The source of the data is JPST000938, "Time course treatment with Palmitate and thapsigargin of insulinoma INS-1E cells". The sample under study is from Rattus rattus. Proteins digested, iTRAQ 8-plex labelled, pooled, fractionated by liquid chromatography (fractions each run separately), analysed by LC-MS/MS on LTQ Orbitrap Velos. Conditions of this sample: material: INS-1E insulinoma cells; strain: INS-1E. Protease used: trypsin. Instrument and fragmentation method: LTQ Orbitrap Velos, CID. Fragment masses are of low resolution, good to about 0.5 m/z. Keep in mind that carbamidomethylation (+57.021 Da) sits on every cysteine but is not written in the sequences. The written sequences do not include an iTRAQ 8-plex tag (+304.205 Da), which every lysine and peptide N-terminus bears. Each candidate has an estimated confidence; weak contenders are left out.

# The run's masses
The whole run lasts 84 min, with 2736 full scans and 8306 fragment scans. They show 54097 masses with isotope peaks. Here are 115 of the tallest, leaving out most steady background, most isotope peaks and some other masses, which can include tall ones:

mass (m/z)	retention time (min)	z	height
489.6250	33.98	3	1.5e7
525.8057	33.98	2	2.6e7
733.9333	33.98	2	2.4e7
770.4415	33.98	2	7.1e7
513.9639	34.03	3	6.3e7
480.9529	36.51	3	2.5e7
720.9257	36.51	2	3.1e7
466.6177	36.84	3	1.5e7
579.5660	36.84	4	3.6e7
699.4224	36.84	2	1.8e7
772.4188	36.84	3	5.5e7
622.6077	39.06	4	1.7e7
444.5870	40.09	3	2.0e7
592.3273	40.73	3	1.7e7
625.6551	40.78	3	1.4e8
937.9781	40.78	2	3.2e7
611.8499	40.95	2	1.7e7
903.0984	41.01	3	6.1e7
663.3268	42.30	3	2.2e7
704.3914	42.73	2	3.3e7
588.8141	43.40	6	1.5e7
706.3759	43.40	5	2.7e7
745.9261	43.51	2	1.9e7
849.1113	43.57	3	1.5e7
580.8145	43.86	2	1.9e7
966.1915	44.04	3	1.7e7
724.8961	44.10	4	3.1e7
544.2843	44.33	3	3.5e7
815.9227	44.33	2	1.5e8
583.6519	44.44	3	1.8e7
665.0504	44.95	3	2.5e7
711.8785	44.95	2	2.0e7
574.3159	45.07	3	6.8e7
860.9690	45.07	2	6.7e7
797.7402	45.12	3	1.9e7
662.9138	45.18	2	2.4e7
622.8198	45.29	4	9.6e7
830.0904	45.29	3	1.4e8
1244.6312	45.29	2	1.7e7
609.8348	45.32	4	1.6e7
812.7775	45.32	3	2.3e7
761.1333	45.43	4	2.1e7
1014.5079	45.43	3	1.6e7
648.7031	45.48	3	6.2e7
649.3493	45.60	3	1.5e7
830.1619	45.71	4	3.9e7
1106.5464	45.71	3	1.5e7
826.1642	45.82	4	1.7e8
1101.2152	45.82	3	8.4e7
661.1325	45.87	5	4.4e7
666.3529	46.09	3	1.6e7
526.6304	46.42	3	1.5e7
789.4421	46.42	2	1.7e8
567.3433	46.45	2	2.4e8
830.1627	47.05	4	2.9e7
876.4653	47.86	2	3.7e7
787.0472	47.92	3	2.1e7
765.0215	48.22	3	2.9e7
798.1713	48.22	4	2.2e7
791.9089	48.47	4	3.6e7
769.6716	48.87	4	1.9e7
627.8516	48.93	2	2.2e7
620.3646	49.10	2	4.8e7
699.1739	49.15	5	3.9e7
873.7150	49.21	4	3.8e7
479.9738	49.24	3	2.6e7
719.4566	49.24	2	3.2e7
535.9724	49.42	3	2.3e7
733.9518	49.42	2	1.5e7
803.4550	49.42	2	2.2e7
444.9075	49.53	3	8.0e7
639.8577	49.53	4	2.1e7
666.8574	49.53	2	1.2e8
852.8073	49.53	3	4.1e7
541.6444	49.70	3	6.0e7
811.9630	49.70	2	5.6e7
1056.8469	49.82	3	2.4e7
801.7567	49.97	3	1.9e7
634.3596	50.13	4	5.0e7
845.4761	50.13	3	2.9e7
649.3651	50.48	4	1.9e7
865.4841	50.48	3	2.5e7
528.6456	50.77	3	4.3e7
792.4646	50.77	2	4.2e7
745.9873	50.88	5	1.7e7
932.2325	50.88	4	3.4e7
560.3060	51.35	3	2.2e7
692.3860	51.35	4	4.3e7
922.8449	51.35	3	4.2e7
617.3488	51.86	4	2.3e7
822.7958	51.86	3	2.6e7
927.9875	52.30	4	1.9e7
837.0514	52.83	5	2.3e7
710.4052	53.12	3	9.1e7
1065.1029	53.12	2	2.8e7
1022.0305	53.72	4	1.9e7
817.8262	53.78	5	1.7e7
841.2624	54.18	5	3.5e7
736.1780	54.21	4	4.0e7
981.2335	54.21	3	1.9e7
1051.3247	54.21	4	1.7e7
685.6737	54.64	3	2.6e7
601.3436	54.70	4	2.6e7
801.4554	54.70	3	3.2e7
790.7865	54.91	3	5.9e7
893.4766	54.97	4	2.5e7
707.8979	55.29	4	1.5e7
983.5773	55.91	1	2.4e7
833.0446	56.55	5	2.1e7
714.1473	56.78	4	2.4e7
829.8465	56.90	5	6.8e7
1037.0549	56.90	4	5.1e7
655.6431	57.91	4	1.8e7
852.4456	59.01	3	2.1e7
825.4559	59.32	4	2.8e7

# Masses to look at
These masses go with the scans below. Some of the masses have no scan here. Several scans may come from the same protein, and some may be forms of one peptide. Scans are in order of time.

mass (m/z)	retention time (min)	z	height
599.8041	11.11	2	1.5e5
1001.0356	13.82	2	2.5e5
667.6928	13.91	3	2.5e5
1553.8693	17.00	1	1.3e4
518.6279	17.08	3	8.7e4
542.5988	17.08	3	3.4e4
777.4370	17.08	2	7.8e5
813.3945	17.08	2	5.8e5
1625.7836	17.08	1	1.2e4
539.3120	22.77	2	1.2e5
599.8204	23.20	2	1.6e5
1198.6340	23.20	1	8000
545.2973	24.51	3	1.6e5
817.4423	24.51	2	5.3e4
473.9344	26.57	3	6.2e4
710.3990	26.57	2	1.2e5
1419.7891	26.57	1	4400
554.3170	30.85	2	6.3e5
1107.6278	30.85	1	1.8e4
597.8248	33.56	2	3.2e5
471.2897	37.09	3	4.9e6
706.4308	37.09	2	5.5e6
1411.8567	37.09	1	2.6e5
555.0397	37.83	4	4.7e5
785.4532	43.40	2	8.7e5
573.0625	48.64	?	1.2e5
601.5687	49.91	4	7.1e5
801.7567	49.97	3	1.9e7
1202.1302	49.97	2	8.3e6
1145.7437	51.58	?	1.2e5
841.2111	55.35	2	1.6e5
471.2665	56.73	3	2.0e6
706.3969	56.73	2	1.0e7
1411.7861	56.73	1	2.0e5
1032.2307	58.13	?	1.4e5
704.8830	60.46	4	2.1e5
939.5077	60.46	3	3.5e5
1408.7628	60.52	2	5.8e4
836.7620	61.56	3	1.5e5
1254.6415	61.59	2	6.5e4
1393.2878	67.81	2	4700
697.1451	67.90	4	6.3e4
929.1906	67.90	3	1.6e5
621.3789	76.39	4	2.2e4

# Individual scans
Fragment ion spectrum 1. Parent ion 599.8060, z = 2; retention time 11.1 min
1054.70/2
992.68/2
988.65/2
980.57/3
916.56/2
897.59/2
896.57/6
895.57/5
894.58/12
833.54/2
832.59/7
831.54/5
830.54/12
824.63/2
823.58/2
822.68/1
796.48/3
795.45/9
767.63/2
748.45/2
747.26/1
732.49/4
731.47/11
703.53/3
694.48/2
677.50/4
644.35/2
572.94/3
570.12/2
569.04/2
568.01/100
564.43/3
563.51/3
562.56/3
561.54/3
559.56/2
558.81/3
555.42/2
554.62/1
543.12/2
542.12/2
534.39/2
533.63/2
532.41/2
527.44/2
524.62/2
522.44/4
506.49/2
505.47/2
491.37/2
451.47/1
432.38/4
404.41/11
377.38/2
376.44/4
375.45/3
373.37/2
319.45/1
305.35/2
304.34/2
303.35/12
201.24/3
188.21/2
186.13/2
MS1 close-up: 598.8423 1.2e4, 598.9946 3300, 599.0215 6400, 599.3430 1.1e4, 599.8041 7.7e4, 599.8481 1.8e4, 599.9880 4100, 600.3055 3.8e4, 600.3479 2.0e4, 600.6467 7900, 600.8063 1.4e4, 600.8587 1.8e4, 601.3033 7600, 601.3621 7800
Ion assignments: y2+ = 303.35 | a1+ = 376.44 | b1+ = 404.41 | y3+ = 432.38 | b2+ = 491.37 | y4+ = 561.54 | b4+ = 767.63 | y6+ = 795.45 | y6+ 13C = 796.48 | b5+ = 896.57 | b5+ 13C = 897.59
Sequence: VSM(+15.99)EEQR - tentative, 60% / anything else - tentative, 40%

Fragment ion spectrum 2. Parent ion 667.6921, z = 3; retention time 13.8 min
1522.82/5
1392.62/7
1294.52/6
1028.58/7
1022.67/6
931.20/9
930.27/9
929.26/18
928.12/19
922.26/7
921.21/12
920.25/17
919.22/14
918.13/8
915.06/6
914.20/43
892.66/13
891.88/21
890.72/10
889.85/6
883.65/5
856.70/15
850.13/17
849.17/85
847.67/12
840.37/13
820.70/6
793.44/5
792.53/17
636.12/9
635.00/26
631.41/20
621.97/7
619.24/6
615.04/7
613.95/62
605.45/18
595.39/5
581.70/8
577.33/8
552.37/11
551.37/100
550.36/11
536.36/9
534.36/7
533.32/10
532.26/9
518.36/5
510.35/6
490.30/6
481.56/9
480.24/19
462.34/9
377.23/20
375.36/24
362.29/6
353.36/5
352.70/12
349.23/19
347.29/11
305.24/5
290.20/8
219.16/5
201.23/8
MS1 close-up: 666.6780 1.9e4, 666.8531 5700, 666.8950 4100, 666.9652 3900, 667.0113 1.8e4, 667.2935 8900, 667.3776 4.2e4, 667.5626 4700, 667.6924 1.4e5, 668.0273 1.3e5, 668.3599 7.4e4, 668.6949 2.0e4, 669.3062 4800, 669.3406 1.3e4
Ion assignments: y2+ = 290.20 | b1+ = 362.29 | y5++ = 490.30 | y10+++ = 518.36 | b3-H2O+ = 532.26 | b3+ = 550.36 | y7++ = 605.45 | b5+ = 792.53 | b5+ 13C = 793.44 | y11++ = 820.70 | b10-H2O++ = 847.67 | b10++ = 856.70 | b11++ = 914.20 | b7+ = 1022.67
Sequence: GSTIETEQKEDR - fairly confident, 90%

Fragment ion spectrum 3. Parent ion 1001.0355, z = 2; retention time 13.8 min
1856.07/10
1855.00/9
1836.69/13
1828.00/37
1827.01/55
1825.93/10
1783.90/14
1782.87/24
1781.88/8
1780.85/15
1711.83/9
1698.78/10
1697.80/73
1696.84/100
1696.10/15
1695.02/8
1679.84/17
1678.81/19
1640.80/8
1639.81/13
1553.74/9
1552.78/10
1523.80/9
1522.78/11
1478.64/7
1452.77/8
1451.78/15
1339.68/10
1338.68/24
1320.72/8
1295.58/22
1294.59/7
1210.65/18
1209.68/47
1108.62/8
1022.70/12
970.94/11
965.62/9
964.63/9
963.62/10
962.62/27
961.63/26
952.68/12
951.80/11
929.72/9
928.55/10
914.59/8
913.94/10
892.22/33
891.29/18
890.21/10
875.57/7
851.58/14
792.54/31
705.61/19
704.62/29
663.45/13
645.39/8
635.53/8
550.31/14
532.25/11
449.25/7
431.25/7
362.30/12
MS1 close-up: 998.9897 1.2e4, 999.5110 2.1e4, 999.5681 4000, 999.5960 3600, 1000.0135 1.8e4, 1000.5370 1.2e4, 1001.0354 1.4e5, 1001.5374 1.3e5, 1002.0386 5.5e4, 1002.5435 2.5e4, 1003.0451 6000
The same neutral mass as scan 2, at another charge and at about the same time. Shared peaks include scan 2's b1+, b3+, b5+ and b7+.
Ion assignments: b1+ = 362.30 | b2-H2O+ = 431.25 | b2+ = 449.25 | b3-H2O+ = 532.25 | b3+ = 550.31 | a4+ = 635.53 | b4-H2O+ = 645.39 | b4+ = 663.45 | b5+ = 792.54 | y4+ = 851.58 | b6-H2O+ = 875.57 | y5-H2O+ = 961.63 | y5-NH3+ = 962.62 | y5-NH3+ 13C = 963.62 | b7+ = 1022.70 | y6+ = 1108.62 | y7+ = 1209.68 | y7+ 13C = 1210.65 | y8-H2O+ = 1320.72 | y8+ = 1338.68 | y8+ 13C = 1339.68 | y9+ = 1451.78 | y9+ 13C = 1452.77 | y10+ = 1552.78 | y10+ 13C = 1553.74 | y11+ = 1639.81 | y11+ 13C = 1640.80 | b10-NH3+ = 1695.02 | b10+ = 1711.83 | b11+ = 1827.01 | b11+ 13C = 1828.00
Sequence: GSTIETEQKEDR - confident, 99%

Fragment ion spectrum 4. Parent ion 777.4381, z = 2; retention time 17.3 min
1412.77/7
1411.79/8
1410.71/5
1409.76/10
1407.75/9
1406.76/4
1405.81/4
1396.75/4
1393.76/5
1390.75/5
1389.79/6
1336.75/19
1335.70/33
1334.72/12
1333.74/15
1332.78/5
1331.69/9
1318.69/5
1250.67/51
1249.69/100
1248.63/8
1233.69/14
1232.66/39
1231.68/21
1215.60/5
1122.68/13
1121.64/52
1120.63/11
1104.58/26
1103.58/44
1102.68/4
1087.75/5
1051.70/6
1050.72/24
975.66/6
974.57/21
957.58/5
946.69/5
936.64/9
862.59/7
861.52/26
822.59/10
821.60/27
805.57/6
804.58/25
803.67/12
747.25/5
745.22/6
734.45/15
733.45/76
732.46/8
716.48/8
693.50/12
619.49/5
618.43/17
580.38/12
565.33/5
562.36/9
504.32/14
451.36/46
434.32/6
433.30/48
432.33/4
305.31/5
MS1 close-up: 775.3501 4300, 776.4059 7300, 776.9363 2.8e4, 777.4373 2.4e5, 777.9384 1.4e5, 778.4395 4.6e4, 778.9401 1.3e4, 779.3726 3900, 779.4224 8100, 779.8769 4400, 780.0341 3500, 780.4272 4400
Ion assignments: b1+ = 433.30 | y1+ = 451.36 | b2+ = 504.32 | y2-H2O+ = 562.36 | y2+ = 580.38 | b3+ = 618.43 | b3+ 13C = 619.49 | y3+ = 693.50 | b4-NH3+ = 716.48 | b4+ = 733.45 | b4+ 13C = 734.45 | y4-NH3+ = 804.58 | y4-NH3+ 13C = 805.57 | y4+ = 821.60 | y4+ 13C = 822.59 | b5+ = 861.52 | b5+ 13C = 862.59 | y5+ = 936.64 | b6-NH3+ = 957.58 | b6+ = 974.57 | b6+ 13C = 975.66 | y6+ = 1050.72 | y6+ 13C = 1051.70 | b7+ = 1103.58 | y7+ = 1121.64 | y7+ 13C = 1122.68
Sequence: QANDQLEK - confident, 99%

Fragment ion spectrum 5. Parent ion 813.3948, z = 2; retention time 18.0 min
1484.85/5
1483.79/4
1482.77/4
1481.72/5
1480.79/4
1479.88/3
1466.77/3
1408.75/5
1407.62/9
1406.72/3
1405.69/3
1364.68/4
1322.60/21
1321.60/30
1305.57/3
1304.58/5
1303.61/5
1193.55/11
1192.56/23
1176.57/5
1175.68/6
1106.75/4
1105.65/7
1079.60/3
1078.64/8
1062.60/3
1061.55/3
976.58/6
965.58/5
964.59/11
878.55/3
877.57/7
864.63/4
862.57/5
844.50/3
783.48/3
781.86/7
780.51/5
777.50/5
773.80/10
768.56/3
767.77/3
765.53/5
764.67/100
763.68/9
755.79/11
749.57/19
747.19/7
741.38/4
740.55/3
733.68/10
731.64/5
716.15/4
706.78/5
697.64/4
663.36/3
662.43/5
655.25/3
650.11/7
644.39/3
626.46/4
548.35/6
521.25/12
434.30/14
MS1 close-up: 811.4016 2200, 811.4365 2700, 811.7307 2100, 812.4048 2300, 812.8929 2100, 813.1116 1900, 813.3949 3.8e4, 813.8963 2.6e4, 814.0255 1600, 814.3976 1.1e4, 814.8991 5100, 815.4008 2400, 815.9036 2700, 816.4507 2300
Ion assignments: b1+ = 434.30 | y4+ = 521.25 | b2+ = 548.35 | b3-H2O+ = 644.39 | b3+ = 662.43 | b4+ = 749.57 | y6+ = 764.67 | y6+ 13C = 765.53 | b5-H2O+ = 844.50 | b5+ = 862.57 | y7+ = 877.57 | y7+ 13C = 878.55 | y8+ = 964.59 | y8+ 13C = 965.58 | b6+ = 976.58 | y9-NH3+ = 1061.55 | y9+ = 1078.64 | y9+ 13C = 1079.60 | b7+ = 1105.65 | b7+ 13C = 1106.75 | y10-NH3+ = 1175.68 | y10-NH3+ 13C = 1176.57 | y10+ = 1192.56 | y10+ 13C = 1193.55 | b9+ = 1364.68
Sequence: ENNSLNECVSR - confident, 99%

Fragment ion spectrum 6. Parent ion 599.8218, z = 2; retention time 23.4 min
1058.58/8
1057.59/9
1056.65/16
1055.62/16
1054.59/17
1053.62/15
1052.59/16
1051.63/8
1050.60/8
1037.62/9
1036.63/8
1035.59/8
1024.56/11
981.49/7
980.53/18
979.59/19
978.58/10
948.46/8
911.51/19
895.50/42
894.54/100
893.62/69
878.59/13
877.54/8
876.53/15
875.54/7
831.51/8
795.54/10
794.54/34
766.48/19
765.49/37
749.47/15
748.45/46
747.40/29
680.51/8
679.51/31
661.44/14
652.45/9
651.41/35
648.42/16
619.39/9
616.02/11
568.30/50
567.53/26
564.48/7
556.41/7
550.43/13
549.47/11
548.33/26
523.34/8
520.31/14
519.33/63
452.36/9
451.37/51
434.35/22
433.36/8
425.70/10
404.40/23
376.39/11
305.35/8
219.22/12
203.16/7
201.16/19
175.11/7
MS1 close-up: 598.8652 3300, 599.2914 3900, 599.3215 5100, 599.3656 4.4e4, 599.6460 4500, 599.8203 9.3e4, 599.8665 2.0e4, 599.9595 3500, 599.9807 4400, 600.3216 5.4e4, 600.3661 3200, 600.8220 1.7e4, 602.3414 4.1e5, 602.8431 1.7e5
Ion assignments: y1+ = 175.11 | y3-H2O+ = 433.36 | b1+ = 434.35 | y3+ = 451.37 | y3+ 13C = 452.36 | b2+ = 548.33 | b2+ 13C = 549.47 | b3+ = 619.39 | y5+ = 651.41 | y5+ 13C = 652.45 | y6-H2O+ = 747.40 | b4+ = 748.45 | b4+ 13C = 749.47 | y6+ = 765.49 | y6+ 13C = 766.48 | b5+ = 911.51 | b6+ = 1024.56
Sequence: ENAEYLR - fairly confident, 95%

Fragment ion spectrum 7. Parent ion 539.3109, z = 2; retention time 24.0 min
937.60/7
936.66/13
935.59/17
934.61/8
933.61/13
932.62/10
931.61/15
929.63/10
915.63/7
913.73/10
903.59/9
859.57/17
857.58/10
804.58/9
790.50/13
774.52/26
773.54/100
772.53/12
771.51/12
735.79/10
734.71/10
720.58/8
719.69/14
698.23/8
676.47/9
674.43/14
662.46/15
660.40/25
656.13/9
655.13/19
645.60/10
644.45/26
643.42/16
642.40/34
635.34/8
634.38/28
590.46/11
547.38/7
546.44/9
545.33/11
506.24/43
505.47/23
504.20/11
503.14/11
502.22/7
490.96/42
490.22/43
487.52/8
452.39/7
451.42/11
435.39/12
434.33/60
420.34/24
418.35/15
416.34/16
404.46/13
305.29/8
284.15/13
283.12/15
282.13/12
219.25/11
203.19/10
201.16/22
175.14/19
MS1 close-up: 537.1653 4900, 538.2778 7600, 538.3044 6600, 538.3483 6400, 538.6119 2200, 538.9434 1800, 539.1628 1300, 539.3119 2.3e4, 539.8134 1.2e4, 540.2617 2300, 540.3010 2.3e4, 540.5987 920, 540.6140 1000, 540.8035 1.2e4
Ion assignments: no assignments
Sequence: unknown

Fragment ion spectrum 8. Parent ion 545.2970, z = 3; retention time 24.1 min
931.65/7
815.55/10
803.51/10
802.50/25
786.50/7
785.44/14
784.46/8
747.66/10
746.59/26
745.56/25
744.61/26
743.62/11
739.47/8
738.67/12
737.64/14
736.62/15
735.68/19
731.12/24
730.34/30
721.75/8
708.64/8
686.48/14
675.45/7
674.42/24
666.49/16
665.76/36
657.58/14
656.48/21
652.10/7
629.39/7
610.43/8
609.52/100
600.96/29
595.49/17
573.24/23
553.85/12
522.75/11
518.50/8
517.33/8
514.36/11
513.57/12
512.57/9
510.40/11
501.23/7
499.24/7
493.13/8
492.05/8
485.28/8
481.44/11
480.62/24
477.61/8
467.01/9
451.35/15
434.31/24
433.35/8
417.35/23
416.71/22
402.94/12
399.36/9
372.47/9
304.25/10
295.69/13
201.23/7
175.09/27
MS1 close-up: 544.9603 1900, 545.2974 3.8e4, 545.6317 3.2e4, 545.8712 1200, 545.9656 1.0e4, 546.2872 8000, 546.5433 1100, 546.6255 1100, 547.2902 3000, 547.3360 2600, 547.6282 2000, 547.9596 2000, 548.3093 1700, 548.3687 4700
Ion assignments: y1+ = 175.09 | b2++ = 295.69 | y2+ = 304.25 | y3+ = 417.35 | b1+ = 434.31 | y8++ = 522.75 | b7++ = 609.52 | b8++ = 665.76 | y5+ = 674.42 | b3-NH3+ = 686.48 | y6-H2O+ = 784.46 | y6-NH3+ = 785.44 | y6-NH3+ 13C = 786.50 | y6+ = 802.50 | y6+ 13C = 803.51 | b4-NH3+ = 815.55 | y7+ = 931.65
Sequence: ERLEQEQLER - confident, 99%

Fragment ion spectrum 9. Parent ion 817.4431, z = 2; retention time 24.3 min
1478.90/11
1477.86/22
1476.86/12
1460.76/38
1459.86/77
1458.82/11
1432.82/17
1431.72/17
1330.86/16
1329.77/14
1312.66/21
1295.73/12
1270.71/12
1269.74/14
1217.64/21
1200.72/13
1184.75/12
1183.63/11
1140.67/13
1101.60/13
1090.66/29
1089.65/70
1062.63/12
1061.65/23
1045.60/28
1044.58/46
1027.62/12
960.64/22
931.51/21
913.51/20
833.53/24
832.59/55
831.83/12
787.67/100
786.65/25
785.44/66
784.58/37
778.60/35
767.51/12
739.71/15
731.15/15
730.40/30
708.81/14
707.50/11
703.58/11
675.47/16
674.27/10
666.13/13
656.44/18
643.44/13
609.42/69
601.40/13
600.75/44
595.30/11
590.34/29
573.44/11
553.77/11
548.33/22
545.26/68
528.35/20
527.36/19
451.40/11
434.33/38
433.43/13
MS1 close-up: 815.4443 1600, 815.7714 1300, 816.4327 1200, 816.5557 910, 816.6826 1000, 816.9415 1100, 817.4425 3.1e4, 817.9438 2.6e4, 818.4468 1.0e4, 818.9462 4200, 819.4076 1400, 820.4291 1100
The same neutral mass as scan 8, at another charge and at about the same time. The peaks in common include scan 8's b1+, b7++, y5+ and y7+.
Ion assignments: b1+ = 434.33 | y4-H2O+ = 527.36 | y4-NH3+ = 528.35 | y4+ = 545.26 | b2-NH3+ = 573.44 | b2+ = 590.34 | y9++ = 600.75 | b7++ = 609.42 | y5-H2O+ = 656.44 | y5+ = 674.27 | a3+ = 675.47 | b3+ = 703.58 | b9++ = 730.40 | y6-NH3+ = 785.44 | b4+ = 832.59 | b4+ 13C = 833.53 | y7-H2O+ = 913.51 | y7+ = 931.51 | b5+ = 960.64 | y8+ = 1044.58 | y8+ 13C = 1045.60 | a6+ = 1061.65 | b6+ = 1089.65 | b6+ 13C = 1090.66 | y9-NH3+ = 1183.63 | y9+ = 1200.72 | b7+ = 1217.64 | b8+ = 1330.86 | b9+ = 1459.86 | b9+ 13C = 1460.76
Sequence: ERLEQEQLER - confident, 99%

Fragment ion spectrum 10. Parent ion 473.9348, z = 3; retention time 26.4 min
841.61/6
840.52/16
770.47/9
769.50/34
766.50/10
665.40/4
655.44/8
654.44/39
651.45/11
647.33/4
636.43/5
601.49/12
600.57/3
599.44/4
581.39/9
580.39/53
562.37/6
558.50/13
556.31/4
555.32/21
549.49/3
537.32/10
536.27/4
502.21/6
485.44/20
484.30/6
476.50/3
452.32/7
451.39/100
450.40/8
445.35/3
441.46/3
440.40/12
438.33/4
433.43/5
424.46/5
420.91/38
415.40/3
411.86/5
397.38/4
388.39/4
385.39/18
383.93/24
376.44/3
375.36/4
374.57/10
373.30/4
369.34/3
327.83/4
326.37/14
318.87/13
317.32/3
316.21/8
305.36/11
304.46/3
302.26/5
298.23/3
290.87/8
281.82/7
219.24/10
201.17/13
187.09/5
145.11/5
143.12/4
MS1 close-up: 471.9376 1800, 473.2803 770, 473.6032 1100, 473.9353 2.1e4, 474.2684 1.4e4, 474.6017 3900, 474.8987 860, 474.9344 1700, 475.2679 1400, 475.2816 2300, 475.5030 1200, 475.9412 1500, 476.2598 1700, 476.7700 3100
Ion assignments: y3++ = 326.37 | y4++ = 383.93 | b4++ = 385.39 | b5++ = 420.91 | a1+ = 440.40 | y1+ = 451.39 | y1+ 13C = 452.32 | b6++ = 485.44 | b2-H2O+ = 537.32 | b2+ = 555.32 | b2+ 13C = 556.31 | y2-H2O+ = 562.37 | y2+ = 580.39 | y2+ 13C = 581.39 | b3-H2O+ = 636.43 | y3+ = 651.45 | b3+ = 654.44 | b3+ 13C = 655.44 | y4+ = 766.50 | b4+ = 769.50 | b4+ 13C = 770.47 | b5+ = 840.52 | b5+ 13C = 841.61
Sequence: YSVDAEK - confident, 99%

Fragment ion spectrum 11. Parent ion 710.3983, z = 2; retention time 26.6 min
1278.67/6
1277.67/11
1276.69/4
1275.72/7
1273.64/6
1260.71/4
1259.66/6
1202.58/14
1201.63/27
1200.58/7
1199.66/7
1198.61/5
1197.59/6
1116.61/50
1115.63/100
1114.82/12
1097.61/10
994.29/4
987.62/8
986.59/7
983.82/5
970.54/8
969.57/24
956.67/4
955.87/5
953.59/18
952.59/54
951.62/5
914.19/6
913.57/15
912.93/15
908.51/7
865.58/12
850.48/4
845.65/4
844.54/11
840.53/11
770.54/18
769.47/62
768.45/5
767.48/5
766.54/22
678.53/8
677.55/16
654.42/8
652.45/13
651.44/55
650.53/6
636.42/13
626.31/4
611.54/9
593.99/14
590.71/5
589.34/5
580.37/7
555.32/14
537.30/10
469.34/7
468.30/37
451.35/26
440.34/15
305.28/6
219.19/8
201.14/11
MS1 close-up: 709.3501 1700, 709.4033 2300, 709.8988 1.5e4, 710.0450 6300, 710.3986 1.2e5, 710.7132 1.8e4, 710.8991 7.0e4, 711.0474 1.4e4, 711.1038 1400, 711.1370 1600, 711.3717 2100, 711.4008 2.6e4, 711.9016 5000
The same neutral mass as scan 10, at another charge and at about the same time. Shared peaks include that scan's b2+, b3+, b4+, b5+, y1+, y2+, y3+ and y4+.
Ion assignments: a1+ = 440.34 | y1+ = 451.35 | b1+ = 468.30 | b1+ 13C = 469.34 | b2-H2O+ = 537.30 | b2+ = 555.32 | y2+ = 580.37 | b3-H2O+ = 636.42 | y3+ = 651.44 | y3+ 13C = 652.45 | b3+ = 654.42 | y4+ = 766.54 | y4+ 13C = 767.48 | b4+ = 769.47 | b4+ 13C = 770.54 | b5+ = 840.53 | y5+ = 865.58 | b6-H2O+ = 951.62 | y6+ = 952.59 | y6+ 13C = 953.59 | b6+ = 969.57 | b6+ 13C = 970.54
Sequence: YSVDAEK - confident, 99%

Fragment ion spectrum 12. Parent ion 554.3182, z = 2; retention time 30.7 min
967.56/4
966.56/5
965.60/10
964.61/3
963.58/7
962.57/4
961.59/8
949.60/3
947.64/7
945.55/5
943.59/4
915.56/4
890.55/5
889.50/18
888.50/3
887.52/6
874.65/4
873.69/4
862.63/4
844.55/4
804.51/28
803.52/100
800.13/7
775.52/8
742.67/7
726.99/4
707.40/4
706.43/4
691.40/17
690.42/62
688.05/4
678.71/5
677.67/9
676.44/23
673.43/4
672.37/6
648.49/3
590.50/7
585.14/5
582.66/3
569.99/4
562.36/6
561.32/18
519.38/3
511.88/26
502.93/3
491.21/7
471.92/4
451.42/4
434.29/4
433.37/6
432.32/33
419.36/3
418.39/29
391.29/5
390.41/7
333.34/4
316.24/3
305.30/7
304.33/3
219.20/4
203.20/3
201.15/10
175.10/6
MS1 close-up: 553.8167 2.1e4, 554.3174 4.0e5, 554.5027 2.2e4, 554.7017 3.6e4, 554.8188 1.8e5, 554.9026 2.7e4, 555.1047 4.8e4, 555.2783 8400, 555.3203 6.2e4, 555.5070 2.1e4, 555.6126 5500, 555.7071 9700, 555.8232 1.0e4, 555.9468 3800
Ion assignments: y1+ = 175.10 | y3-NH3+ = 316.24 | y3+ = 333.34 | a1+ = 390.41 | b1+ = 418.39 | b1+ 13C = 419.36 | y4+ = 432.32 | y4+ 13C = 433.37 | a2+ = 519.38 | y5+ = 561.32 | y5+ 13C = 562.36 | a3+ = 648.49 | y6-H2O+ = 672.37 | b3+ = 676.44 | y6+ = 690.42 | y6+ 13C = 691.40 | b4+ = 775.52 | b5-H2O+ = 844.55 | b5+ = 862.63 | b6-H2O+ = 915.56
Sequence: IEEVSAR - confident, 98%

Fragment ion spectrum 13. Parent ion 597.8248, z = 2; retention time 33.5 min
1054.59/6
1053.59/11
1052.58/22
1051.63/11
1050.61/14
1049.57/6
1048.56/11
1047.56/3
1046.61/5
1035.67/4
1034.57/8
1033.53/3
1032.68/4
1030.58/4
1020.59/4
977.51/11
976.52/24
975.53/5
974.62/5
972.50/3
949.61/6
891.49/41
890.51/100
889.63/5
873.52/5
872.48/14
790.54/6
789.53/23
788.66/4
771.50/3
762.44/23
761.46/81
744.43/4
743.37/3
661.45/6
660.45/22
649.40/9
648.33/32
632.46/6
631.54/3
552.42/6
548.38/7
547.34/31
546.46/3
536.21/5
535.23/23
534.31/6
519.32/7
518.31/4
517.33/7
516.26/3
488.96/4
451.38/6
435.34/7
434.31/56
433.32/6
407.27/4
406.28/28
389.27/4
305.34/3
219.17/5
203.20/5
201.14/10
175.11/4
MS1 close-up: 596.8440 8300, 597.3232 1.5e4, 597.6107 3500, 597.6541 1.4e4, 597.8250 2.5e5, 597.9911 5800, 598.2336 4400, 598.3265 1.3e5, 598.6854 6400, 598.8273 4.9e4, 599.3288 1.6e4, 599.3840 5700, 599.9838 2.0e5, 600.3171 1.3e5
Ion assignments: y1+ = 175.11 | y3-NH3+ = 389.27 | a1+ or y3+ = 406.28 | b1+ = 434.31 | b1+ 13C = 435.34 | y4-H2O+ = 517.33 | a2+ = 519.32 | y4+ = 535.23 | y4+ 13C = 536.21 | b2+ = 547.34 | b2+ 13C = 548.38 | a3+ = 632.46 | y5+ = 648.33 | y5+ 13C = 649.40 | b3+ = 660.45 | b3+ 13C = 661.45 | y6-H2O+ = 743.37 | y6-NH3+ = 744.43 | y6+ = 761.46 | y6+ 13C = 762.44 | b4-H2O+ = 771.50 | b4+ = 789.53 | b4+ 13C = 790.54 | b5+ = 949.61 | b6+ = 1020.59
Sequence: ELIECAR - fairly confident, 90%

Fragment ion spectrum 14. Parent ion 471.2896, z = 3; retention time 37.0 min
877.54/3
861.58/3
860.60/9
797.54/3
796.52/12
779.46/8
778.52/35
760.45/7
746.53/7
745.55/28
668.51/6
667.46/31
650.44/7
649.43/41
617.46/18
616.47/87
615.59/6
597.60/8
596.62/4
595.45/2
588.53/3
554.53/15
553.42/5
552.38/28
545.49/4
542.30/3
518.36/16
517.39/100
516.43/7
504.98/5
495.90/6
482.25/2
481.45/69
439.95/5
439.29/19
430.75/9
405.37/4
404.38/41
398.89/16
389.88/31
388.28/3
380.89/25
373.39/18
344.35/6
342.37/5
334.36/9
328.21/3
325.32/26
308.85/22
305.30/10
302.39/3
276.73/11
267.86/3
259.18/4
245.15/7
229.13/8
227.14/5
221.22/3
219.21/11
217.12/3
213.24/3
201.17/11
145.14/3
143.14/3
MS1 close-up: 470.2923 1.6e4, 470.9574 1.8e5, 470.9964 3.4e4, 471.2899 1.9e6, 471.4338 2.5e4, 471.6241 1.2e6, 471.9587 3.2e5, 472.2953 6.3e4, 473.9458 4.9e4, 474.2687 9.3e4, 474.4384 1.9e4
Ion assignments: y2++ = 276.73 | b3++ = 308.85 | y3++ = 334.36 | b4++ = 373.39 | y4-H2O++ = 389.88 | y4++ = 398.89 | b1+ = 404.38 | b1+ 13C = 405.37 | b5++ = 430.75 | y5-H2O++ = 439.29 | b6++ = 481.45 | y6++ = 504.98 | b2+ = 517.39 | b2+ 13C = 518.36 | y2+ = 552.38 | y2+ 13C = 553.42 | a3+ = 588.53 | b3+ = 616.47 | b3+ 13C = 617.46 | y3-H2O+ = 649.43 | y3+ = 667.46 | y3+ 13C = 668.51 | b4+ = 745.55 | b4+ 13C = 746.53 | y4+ = 796.52 | y4+ 13C = 797.54 | b5+ = 860.60 | b5+ 13C = 861.58 | y5-H2O+ = 877.54
Sequence: VLVEDTK - confident, 98%

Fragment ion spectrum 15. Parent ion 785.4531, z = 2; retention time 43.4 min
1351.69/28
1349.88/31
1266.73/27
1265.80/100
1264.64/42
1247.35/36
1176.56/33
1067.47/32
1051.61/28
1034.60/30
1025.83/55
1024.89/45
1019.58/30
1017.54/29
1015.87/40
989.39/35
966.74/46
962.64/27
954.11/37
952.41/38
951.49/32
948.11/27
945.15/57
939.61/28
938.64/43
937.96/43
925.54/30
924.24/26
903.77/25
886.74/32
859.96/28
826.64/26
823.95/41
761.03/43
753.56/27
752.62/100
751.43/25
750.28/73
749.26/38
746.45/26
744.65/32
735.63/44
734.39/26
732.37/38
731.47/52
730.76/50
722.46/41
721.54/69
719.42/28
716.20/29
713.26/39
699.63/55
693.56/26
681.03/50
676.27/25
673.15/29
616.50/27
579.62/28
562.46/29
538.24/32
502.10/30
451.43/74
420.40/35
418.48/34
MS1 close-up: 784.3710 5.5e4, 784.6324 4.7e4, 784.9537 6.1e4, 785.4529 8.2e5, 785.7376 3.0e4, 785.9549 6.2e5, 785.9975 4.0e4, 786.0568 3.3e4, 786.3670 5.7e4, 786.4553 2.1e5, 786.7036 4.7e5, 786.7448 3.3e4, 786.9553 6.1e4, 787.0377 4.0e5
Ion assignments: no assignments
Sequence: no reliable match

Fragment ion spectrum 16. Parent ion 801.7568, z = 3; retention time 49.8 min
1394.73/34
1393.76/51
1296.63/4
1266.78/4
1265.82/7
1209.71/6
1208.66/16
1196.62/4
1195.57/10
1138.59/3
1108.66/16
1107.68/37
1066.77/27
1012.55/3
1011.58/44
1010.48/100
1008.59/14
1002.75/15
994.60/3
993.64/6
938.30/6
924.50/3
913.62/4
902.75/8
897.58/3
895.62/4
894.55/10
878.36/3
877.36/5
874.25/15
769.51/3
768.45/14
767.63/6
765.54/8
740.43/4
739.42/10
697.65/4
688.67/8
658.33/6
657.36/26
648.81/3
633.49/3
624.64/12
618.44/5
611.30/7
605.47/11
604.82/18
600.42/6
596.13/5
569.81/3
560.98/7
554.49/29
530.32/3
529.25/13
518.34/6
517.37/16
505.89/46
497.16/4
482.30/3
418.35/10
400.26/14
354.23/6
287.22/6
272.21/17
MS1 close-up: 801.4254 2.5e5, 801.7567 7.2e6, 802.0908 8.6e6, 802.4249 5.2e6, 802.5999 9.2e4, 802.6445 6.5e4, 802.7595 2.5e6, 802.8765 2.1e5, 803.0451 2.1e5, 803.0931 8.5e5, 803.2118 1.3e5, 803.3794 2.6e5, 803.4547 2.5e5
Ion assignments: y2+ = 272.21 | y3+ = 400.26 | b1+ = 418.35 | y9++ = 505.89 | b2+ = 517.37 | b2+ 13C = 518.34 | y4+ = 529.25 | y4+ 13C = 530.32 | b7++ = 554.49 | y10++ = 569.81 | b8++ = 604.82 | b3+ = 618.44 | b9-H2O++ = 624.64 | b9++ = 633.49 | y12++ = 648.81 | y6+ = 657.36 | y6+ 13C = 658.33 | b10-H2O++ = 688.67 | b10++ = 697.65 | b4+ = 765.54 | y7-NH3+ = 768.45 | y7-NH3+ 13C = 769.51 | b13++ = 874.25 | b5+ = 894.55 | b5+ 13C = 895.62 | b14++ = 902.75 | y8+ = 913.62 | b16++ = 1002.75 | b6+ = 1008.59 | y9+ = 1010.48 | y9+ 13C = 1011.58 | b17++ = 1066.77 | b7+ = 1107.68 | b7+ 13C = 1108.66 | y10+ = 1138.59 | y11+ = 1195.57 | y11+ 13C = 1196.62 | b8+ = 1208.66 | b8+ 13C = 1209.71 | b9+ = 1265.82 | b9+ 13C = 1266.78 | y12+ = 1296.63 | b10+ = 1393.76 | b10+ 13C = 1394.73
Sequence: LVTFENVTGQPQQGAEQPR - confident, 99%

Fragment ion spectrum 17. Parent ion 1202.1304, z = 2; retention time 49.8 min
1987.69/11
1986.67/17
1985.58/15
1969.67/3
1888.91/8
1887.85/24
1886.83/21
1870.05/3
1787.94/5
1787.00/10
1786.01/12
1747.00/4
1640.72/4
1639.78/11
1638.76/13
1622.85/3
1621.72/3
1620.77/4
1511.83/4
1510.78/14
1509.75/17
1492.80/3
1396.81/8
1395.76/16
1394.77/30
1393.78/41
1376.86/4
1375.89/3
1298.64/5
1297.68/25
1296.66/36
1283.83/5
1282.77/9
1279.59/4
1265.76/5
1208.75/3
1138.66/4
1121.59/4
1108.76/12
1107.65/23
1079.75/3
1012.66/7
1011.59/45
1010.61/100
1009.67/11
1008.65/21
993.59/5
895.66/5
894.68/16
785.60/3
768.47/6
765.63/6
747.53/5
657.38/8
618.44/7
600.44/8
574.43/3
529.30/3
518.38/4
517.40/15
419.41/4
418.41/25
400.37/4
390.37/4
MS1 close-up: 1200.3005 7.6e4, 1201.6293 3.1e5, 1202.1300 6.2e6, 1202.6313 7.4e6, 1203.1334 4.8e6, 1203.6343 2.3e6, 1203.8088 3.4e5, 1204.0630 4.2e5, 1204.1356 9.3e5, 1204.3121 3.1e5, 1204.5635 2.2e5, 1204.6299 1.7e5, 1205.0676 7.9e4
Same neutral mass as scan 16, at another charge and at about the same time. Shared peaks include that scan's b9+, b10+, y3+, y4+, y6+, y9+, y10+ and y12+.
Ion assignments: a1+ = 390.37 | y3+ = 400.37 | b1+ = 418.41 | b1+ 13C = 419.41 | b2+ = 517.40 | b2+ 13C = 518.38 | y4+ = 529.30 | b3+ = 618.44 | y6+ = 657.38 | b4-H2O+ = 747.53 | b4+ = 765.63 | y7-NH3+ = 768.47 | y7+ = 785.60 | b5+ = 894.68 | b5+ 13C = 895.66 | b6+ = 1008.65 | b6+ 13C = 1009.67 | y9+ = 1010.61 | y9+ 13C = 1011.59 | a7+ = 1079.75 | b7+ = 1107.65 | b7+ 13C = 1108.76 | y10-NH3+ = 1121.59 | y10+ = 1138.66 | b8+ = 1208.75 | b9+ = 1265.76 | y12-NH3+ = 1279.59 | y12+ = 1296.66 | y12+ 13C = 1297.68 | b10-H2O+ = 1375.89 | b10-NH3+ = 1376.86 | b10+ = 1393.78 | b10+ 13C = 1394.77 | y13+ = 1395.76 | y13+ 13C = 1396.81 | y14-NH3+ = 1492.80 | y14+ = 1509.75 | y14+ 13C = 1510.78 | y15-H2O+ = 1620.77 | y15+ = 1638.76 | y15+ 13C = 1639.78 | b13+ = 1747.00 | b14-H2O+ or y16+ = 1786.01 | y17-NH3+ = 1870.05 | y17+ = 1886.83 | y17+ 13C = 1887.85
Sequence: LVTFENVTGQPQQGAEQPR - confident, 99%

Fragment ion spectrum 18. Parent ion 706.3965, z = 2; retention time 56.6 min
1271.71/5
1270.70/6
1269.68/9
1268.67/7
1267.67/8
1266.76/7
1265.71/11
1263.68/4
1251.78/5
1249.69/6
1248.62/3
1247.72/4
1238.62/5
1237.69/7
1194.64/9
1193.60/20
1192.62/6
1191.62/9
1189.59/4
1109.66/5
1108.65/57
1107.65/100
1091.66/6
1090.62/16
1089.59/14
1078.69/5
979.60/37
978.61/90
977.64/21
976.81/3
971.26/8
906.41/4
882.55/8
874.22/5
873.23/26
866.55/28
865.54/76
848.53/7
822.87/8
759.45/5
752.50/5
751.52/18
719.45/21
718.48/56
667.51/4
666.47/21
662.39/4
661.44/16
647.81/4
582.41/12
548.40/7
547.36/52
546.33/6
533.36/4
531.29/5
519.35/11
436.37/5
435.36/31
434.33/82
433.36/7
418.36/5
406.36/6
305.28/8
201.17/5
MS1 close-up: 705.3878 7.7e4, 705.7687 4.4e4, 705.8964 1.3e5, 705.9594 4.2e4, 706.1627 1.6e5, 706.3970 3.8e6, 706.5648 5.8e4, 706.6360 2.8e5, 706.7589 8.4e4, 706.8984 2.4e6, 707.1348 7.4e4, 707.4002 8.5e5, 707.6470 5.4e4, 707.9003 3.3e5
Ion assignments: y2-NH3+ = 305.28 | a1+ = 406.36 | y3-NH3+ = 418.36 | y7++ = 433.36 | b1+ = 434.33 | y3+ = 435.36 | y3+ 13C = 436.37 | a2+ = 519.35 | y4-H2O+ = 546.33 | b2+ = 547.36 | b2+ 13C = 548.40 | y5+ = 661.44 | y5+ 13C = 662.39 | a3+ = 666.47 | y6+ = 718.48 | y6+ 13C = 719.45 | b4+ = 751.52 | b4+ 13C = 752.50 | y7+ = 865.54 | y7+ 13C = 866.55 | b6+ = 977.64 | y8+ = 978.61 | y8+ 13C = 979.60 | b7+ = 1090.62 | b7+ 13C = 1091.66 | b8+ = 1237.69 | b8+ 13C = 1238.62
Sequence: ELFGPELFR - confident, 99%

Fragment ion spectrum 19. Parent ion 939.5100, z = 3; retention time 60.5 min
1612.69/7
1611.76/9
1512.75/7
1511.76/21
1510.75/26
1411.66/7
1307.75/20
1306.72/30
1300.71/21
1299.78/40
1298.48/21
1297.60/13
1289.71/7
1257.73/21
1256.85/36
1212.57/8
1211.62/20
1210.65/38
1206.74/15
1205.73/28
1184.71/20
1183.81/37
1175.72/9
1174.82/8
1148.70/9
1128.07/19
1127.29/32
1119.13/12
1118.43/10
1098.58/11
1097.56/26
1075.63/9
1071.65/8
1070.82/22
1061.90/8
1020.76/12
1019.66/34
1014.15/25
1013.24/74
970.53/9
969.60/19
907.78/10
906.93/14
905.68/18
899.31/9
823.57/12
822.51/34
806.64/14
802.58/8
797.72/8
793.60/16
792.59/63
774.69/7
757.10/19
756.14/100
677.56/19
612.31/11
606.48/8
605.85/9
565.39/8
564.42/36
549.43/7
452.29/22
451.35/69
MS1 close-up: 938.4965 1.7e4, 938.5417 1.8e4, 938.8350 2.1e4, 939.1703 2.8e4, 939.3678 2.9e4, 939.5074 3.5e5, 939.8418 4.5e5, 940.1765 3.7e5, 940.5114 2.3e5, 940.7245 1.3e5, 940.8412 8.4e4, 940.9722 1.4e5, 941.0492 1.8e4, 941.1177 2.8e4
Ion assignments: y1+ = 451.35 | b6++ = 549.43 | y2+ = 564.42 | y2+ 13C = 565.39 | b7++ = 605.85 | b2+ = 612.31 | y3+ = 677.56 | b10++ = 756.14 | y4+ = 792.59 | y4+ 13C = 793.60 | b11++ = 806.64 | b4+ = 822.51 | b4+ 13C = 823.57 | y5+ = 905.68 | b5+ = 969.60 | b5+ 13C = 970.53 | b15++ = 1013.24 | y6+ = 1019.66 | y6+ 13C = 1020.76 | b16++ = 1070.82 | b6+ = 1097.56 | b6+ 13C = 1098.58 | b17++ = 1127.29 | y7+ = 1148.70 | b18-H2O++ or y18-NH3++ = 1174.82 | b18++ = 1183.81 | y8+ = 1205.73 | y8+ 13C = 1206.74 | b7+ = 1210.65 | b7+ 13C = 1211.62 | y9-NH3+ = 1289.71 | b8+ = 1297.60 | y9+ = 1306.72 | y9+ 13C = 1307.75 | b9+ = 1411.66 | b10+ = 1510.75 | b10+ 13C = 1511.76 | b11+ = 1611.76 | b11+ 13C = 1612.69
Sequence: M(+15.99)CPIFQISNVTGENLDLLK - confident, 99%

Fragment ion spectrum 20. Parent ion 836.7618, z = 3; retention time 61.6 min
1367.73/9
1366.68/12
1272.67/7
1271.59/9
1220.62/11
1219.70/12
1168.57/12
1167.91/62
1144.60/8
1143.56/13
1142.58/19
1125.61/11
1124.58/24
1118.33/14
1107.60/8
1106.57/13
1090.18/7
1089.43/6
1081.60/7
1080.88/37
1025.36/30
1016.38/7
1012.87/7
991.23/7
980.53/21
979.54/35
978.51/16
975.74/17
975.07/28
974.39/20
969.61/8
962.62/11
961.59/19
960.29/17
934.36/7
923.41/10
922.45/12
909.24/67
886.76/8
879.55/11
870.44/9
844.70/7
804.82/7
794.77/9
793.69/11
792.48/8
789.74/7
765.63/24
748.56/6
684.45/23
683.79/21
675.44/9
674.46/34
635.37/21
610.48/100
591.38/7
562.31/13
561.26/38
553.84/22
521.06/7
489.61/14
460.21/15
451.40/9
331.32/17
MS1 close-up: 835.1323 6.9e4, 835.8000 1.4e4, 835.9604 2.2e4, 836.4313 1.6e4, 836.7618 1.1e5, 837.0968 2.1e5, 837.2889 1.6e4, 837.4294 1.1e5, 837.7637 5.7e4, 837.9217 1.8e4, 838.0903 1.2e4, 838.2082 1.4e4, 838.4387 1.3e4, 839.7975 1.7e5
Ion assignments: y3+ = 331.32 | y4+ = 460.21 | b7++ = 553.84 | y5+ = 561.26 | y5+ 13C = 562.31 | b8++ = 610.48 | b3+ = 635.37 | y6+ = 674.46 | y6+ 13C = 675.44 | b9++ = 683.79 | b10++ = 765.63 | b12++ = 844.70 | b5+ = 879.55 | b13-H2O++ = 909.24 | y8+ = 922.45 | b14++ = 974.39 | b6+ = 978.51 | y9+ = 979.54 | y9+ 13C = 980.53 | b15++ = 1025.36 | b16-H2O++ = 1080.88 | b7+ = 1106.57 | b7+ 13C = 1107.60 | b17++ = 1118.33 | y10-H2O+ = 1124.58 | y10-H2O+ 13C = 1125.61 | y10+ = 1142.58 | y10+ 13C = 1143.56 | b18++ = 1167.91 | b8+ = 1219.70 | b9+ = 1366.68 | b9+ 13C = 1367.73
Sequence: SENPM(+15.99)VQLFYGTFLTEGVR - confident, 99%

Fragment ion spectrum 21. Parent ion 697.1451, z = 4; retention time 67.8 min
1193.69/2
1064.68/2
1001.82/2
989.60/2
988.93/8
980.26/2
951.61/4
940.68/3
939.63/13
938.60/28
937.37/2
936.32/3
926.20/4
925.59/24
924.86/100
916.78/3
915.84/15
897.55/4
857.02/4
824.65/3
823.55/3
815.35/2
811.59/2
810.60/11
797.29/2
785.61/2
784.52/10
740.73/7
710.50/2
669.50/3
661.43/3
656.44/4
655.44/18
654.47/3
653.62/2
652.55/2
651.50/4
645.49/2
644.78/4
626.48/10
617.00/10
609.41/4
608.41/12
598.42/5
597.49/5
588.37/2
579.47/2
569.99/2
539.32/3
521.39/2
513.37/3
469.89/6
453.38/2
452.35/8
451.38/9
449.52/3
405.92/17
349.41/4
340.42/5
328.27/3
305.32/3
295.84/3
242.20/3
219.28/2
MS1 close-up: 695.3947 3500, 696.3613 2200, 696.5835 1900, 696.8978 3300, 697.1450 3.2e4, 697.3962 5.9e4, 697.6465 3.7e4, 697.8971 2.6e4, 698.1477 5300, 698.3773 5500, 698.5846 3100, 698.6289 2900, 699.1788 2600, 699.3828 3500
Ion assignments: y3++ = 328.27 | b5++ = 405.92 | y1+ = 451.38 | y6++ = 513.37 | b2-H2O+ = 521.39 | b2+ = 539.32 | b3-H2O+ = 608.41 | b3-H2O+ 13C = 609.41 | b3+ or y8++ = 626.48 | y3+ = 655.44 | y3+ 13C = 656.44 | a4+ = 669.50 | b11++ = 710.50 | y10++ = 740.73 | y4+ = 784.52 | y4+ 13C = 785.61 | b5+ = 810.60 | b5+ 13C = 811.59 | y5+ = 897.55 | y14-H2O++ = 915.84 | y14++ = 924.86 | b6+ = 938.60 | b6+ 13C = 939.63 | y15++ = 988.93 | b16++ = 1001.82 | a8+ = 1064.68 | b9+ = 1193.69
Sequence: FSSALQPGTLLDLLQIEGM(+15.99)K - confident, 99%

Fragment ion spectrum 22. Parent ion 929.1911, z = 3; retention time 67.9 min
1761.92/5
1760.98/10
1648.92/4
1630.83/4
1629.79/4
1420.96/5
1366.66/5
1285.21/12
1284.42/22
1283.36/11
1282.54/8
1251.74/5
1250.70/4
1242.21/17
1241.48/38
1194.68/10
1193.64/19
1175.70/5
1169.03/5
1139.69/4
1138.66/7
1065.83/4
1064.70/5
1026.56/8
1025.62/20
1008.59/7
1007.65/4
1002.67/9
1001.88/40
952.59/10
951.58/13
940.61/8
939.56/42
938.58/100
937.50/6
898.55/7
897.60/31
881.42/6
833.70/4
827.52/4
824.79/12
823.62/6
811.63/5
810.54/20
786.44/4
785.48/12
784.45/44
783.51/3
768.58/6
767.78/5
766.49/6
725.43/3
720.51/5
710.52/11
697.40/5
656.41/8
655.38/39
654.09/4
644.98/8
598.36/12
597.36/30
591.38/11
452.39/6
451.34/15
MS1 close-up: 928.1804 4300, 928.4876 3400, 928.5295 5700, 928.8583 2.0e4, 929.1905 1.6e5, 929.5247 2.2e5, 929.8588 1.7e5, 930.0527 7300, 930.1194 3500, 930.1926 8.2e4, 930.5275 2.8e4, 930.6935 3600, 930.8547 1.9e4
The same neutral mass as scan 21, at another charge and at about the same time. The peaks in common include scan 21's b6+, b9+, b11++, b16++, y1+, y3+, y4+ and y5+.
Ion assignments: y1+ = 451.34 | b9++ = 597.36 | b10-H2O++ = 644.98 | b10++ = 654.09 | y3+ = 655.38 | y3+ 13C = 656.41 | b4+ = 697.40 | b11++ = 710.52 | y4-H2O+ = 766.49 | y4+ = 784.45 | y4+ 13C = 785.48 | b5+ = 810.54 | b5+ 13C = 811.63 | b13++ = 824.79 | y5+ = 897.60 | y5+ 13C = 898.55 | b6+ = 938.58 | b6+ 13C = 939.56 | b16++ = 1001.88 | y6-NH3+ = 1008.59 | y6+ = 1025.62 | y6+ 13C = 1026.56 | y7+ = 1138.66 | y7+ 13C = 1139.69 | b9-H2O+ = 1175.70 | b9+ = 1193.64 | b9+ 13C = 1194.68 | y8+ = 1251.74 | y9+ = 1366.66 | b14+ = 1760.98 | b14+ 13C = 1761.92
Sequence: FSSALQPGTLLDLLQIEGM(+15.99)K - confident, 99%

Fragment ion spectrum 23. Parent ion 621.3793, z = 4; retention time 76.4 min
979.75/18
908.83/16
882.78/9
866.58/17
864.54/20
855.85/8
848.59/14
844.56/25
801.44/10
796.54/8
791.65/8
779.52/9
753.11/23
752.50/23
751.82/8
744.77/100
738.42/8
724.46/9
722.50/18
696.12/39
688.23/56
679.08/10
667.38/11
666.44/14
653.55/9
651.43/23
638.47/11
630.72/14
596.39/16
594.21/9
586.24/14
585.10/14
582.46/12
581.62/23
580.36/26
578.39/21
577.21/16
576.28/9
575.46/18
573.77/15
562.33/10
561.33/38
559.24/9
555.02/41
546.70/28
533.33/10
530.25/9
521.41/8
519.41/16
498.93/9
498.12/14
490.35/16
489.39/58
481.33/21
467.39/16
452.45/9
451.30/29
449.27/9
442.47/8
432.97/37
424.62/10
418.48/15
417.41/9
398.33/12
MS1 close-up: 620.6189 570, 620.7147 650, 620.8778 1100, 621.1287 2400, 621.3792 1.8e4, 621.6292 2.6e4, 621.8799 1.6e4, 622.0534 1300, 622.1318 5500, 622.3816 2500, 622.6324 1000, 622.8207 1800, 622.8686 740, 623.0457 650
Ion assignments: y5++ or b1+ = 418.48 | y1+ = 451.30 | y1+ 13C = 452.45 | b2+ = 519.41 | y2+ = 580.36 | a3+ or y9++ = 638.47 | y3+ = 651.43 | b3+ = 666.44 | y10++ = 696.12 | y4+ = 722.50 | y11++ = 752.50 | b4+ = 779.52 | b5-H2O+ = 848.59 | b5+ = 866.58 | b6+ = 979.75
Sequence: LTFLSLLDLP(+15.99)LTIAAEK - tentative, 55% / anything else - tentative, 45%

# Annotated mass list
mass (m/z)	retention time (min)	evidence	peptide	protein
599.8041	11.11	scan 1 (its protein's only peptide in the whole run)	VSM(+15.99)EEQR (uncertain)	Psmd4, if the peptide is right (rests on one peptide)
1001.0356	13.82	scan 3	GSTIETEQKEDR	Enah
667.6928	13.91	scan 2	GSTIETEQKEDR	Enah
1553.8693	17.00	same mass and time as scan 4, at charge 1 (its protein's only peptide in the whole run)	QANDQLEK	Rabep1 (rests on one peptide)
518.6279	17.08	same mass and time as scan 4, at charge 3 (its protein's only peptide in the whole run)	QANDQLEK	Rabep1 (rests on one peptide)
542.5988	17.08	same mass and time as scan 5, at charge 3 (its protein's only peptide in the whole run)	ENNSLNECVSR	Nusap1 (rests on one peptide)
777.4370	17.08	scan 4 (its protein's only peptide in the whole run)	QANDQLEK	Rabep1 (rests on one peptide)
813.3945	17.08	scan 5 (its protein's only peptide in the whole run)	ENNSLNECVSR	Nusap1 (rests on one peptide)
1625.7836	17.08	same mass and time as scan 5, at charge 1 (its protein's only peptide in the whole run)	ENNSLNECVSR	Nusap1 (rests on one peptide)
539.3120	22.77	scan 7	unknown	-
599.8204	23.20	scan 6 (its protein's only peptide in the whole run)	ENAEYLR	Egfr (rests on one peptide)
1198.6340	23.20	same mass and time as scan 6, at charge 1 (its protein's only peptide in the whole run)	ENAEYLR	Egfr (rests on one peptide)
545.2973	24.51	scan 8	ERLEQEQLER	Enah
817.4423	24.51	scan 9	ERLEQEQLER	Enah
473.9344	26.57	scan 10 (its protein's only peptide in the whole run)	YSVDAEK	Stag2 (rests on one peptide)
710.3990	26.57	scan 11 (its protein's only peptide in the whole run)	YSVDAEK	Stag2 (rests on one peptide)
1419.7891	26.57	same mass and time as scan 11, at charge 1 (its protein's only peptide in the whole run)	YSVDAEK	Stag2 (rests on one peptide)
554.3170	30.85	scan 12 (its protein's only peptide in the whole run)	IEEVSAR	Lig1 (rests on one peptide)
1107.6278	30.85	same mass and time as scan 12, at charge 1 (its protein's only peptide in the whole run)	IEEVSAR	Lig1 (rests on one peptide)
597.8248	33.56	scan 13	ELIECAR	Tln1
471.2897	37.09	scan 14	VLVEDTK	Tln1
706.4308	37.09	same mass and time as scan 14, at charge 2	VLVEDTK	Tln1
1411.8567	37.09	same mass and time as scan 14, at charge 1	VLVEDTK	Tln1
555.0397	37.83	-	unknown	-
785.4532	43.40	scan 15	unknown	-
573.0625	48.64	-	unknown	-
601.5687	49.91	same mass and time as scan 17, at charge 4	LVTFENVTGQPQQGAEQPR	Sec31a
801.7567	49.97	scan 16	LVTFENVTGQPQQGAEQPR	Sec31a
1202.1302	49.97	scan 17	LVTFENVTGQPQQGAEQPR	Sec31a
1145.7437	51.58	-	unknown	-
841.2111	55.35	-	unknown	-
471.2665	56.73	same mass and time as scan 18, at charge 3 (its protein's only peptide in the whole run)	ELFGPELFR	Rfc4 (rests on one peptide)
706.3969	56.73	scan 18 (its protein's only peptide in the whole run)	ELFGPELFR	Rfc4 (rests on one peptide)
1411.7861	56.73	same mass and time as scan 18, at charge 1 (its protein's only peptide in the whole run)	ELFGPELFR	Rfc4 (rests on one peptide)
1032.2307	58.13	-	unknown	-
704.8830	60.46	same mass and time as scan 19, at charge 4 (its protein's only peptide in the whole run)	M(+15.99)CPIFQISNVTGENLDLLK	Gtpbp1 (rests on one peptide)
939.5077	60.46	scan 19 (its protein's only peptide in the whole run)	M(+15.99)CPIFQISNVTGENLDLLK	Gtpbp1 (rests on one peptide)
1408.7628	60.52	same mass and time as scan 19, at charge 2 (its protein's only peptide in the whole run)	M(+15.99)CPIFQISNVTGENLDLLK	Gtpbp1 (rests on one peptide)
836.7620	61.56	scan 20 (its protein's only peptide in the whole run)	SENPM(+15.99)VQLFYGTFLTEGVR	Usp28 (rests on one peptide)
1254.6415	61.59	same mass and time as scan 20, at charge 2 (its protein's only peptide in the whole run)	SENPM(+15.99)VQLFYGTFLTEGVR	Usp28 (rests on one peptide)
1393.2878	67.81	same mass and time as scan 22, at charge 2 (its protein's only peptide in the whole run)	FSSALQPGTLLDLLQIEGM(+15.99)K	Vps37c (rests on one peptide)
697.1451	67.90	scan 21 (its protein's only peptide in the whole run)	FSSALQPGTLLDLLQIEGM(+15.99)K	Vps37c (rests on one peptide)
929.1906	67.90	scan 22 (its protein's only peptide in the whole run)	FSSALQPGTLLDLLQIEGM(+15.99)K	Vps37c (rests on one peptide)
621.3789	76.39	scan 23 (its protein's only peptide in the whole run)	LTFLSLLDLP(+15.99)LTIAAEK (uncertain)	Tap2, if the peptide is right (rests on one peptide)

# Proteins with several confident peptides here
- Scans 2, 3, 8 and 9: 2 peptides of ENAH, actin regulator (Enah, A0A8I6GMP8, Rattus norvegicus). These scans cover residues 202-211 and 699-710 of its 807 residues.
- Scans 13 and 14: 2 peptides of Talin 1 (Tln1, G3V852, Rattus norvegicus). These scans cover residues 1998-2004 and 2074-2080 of its 2590 residues.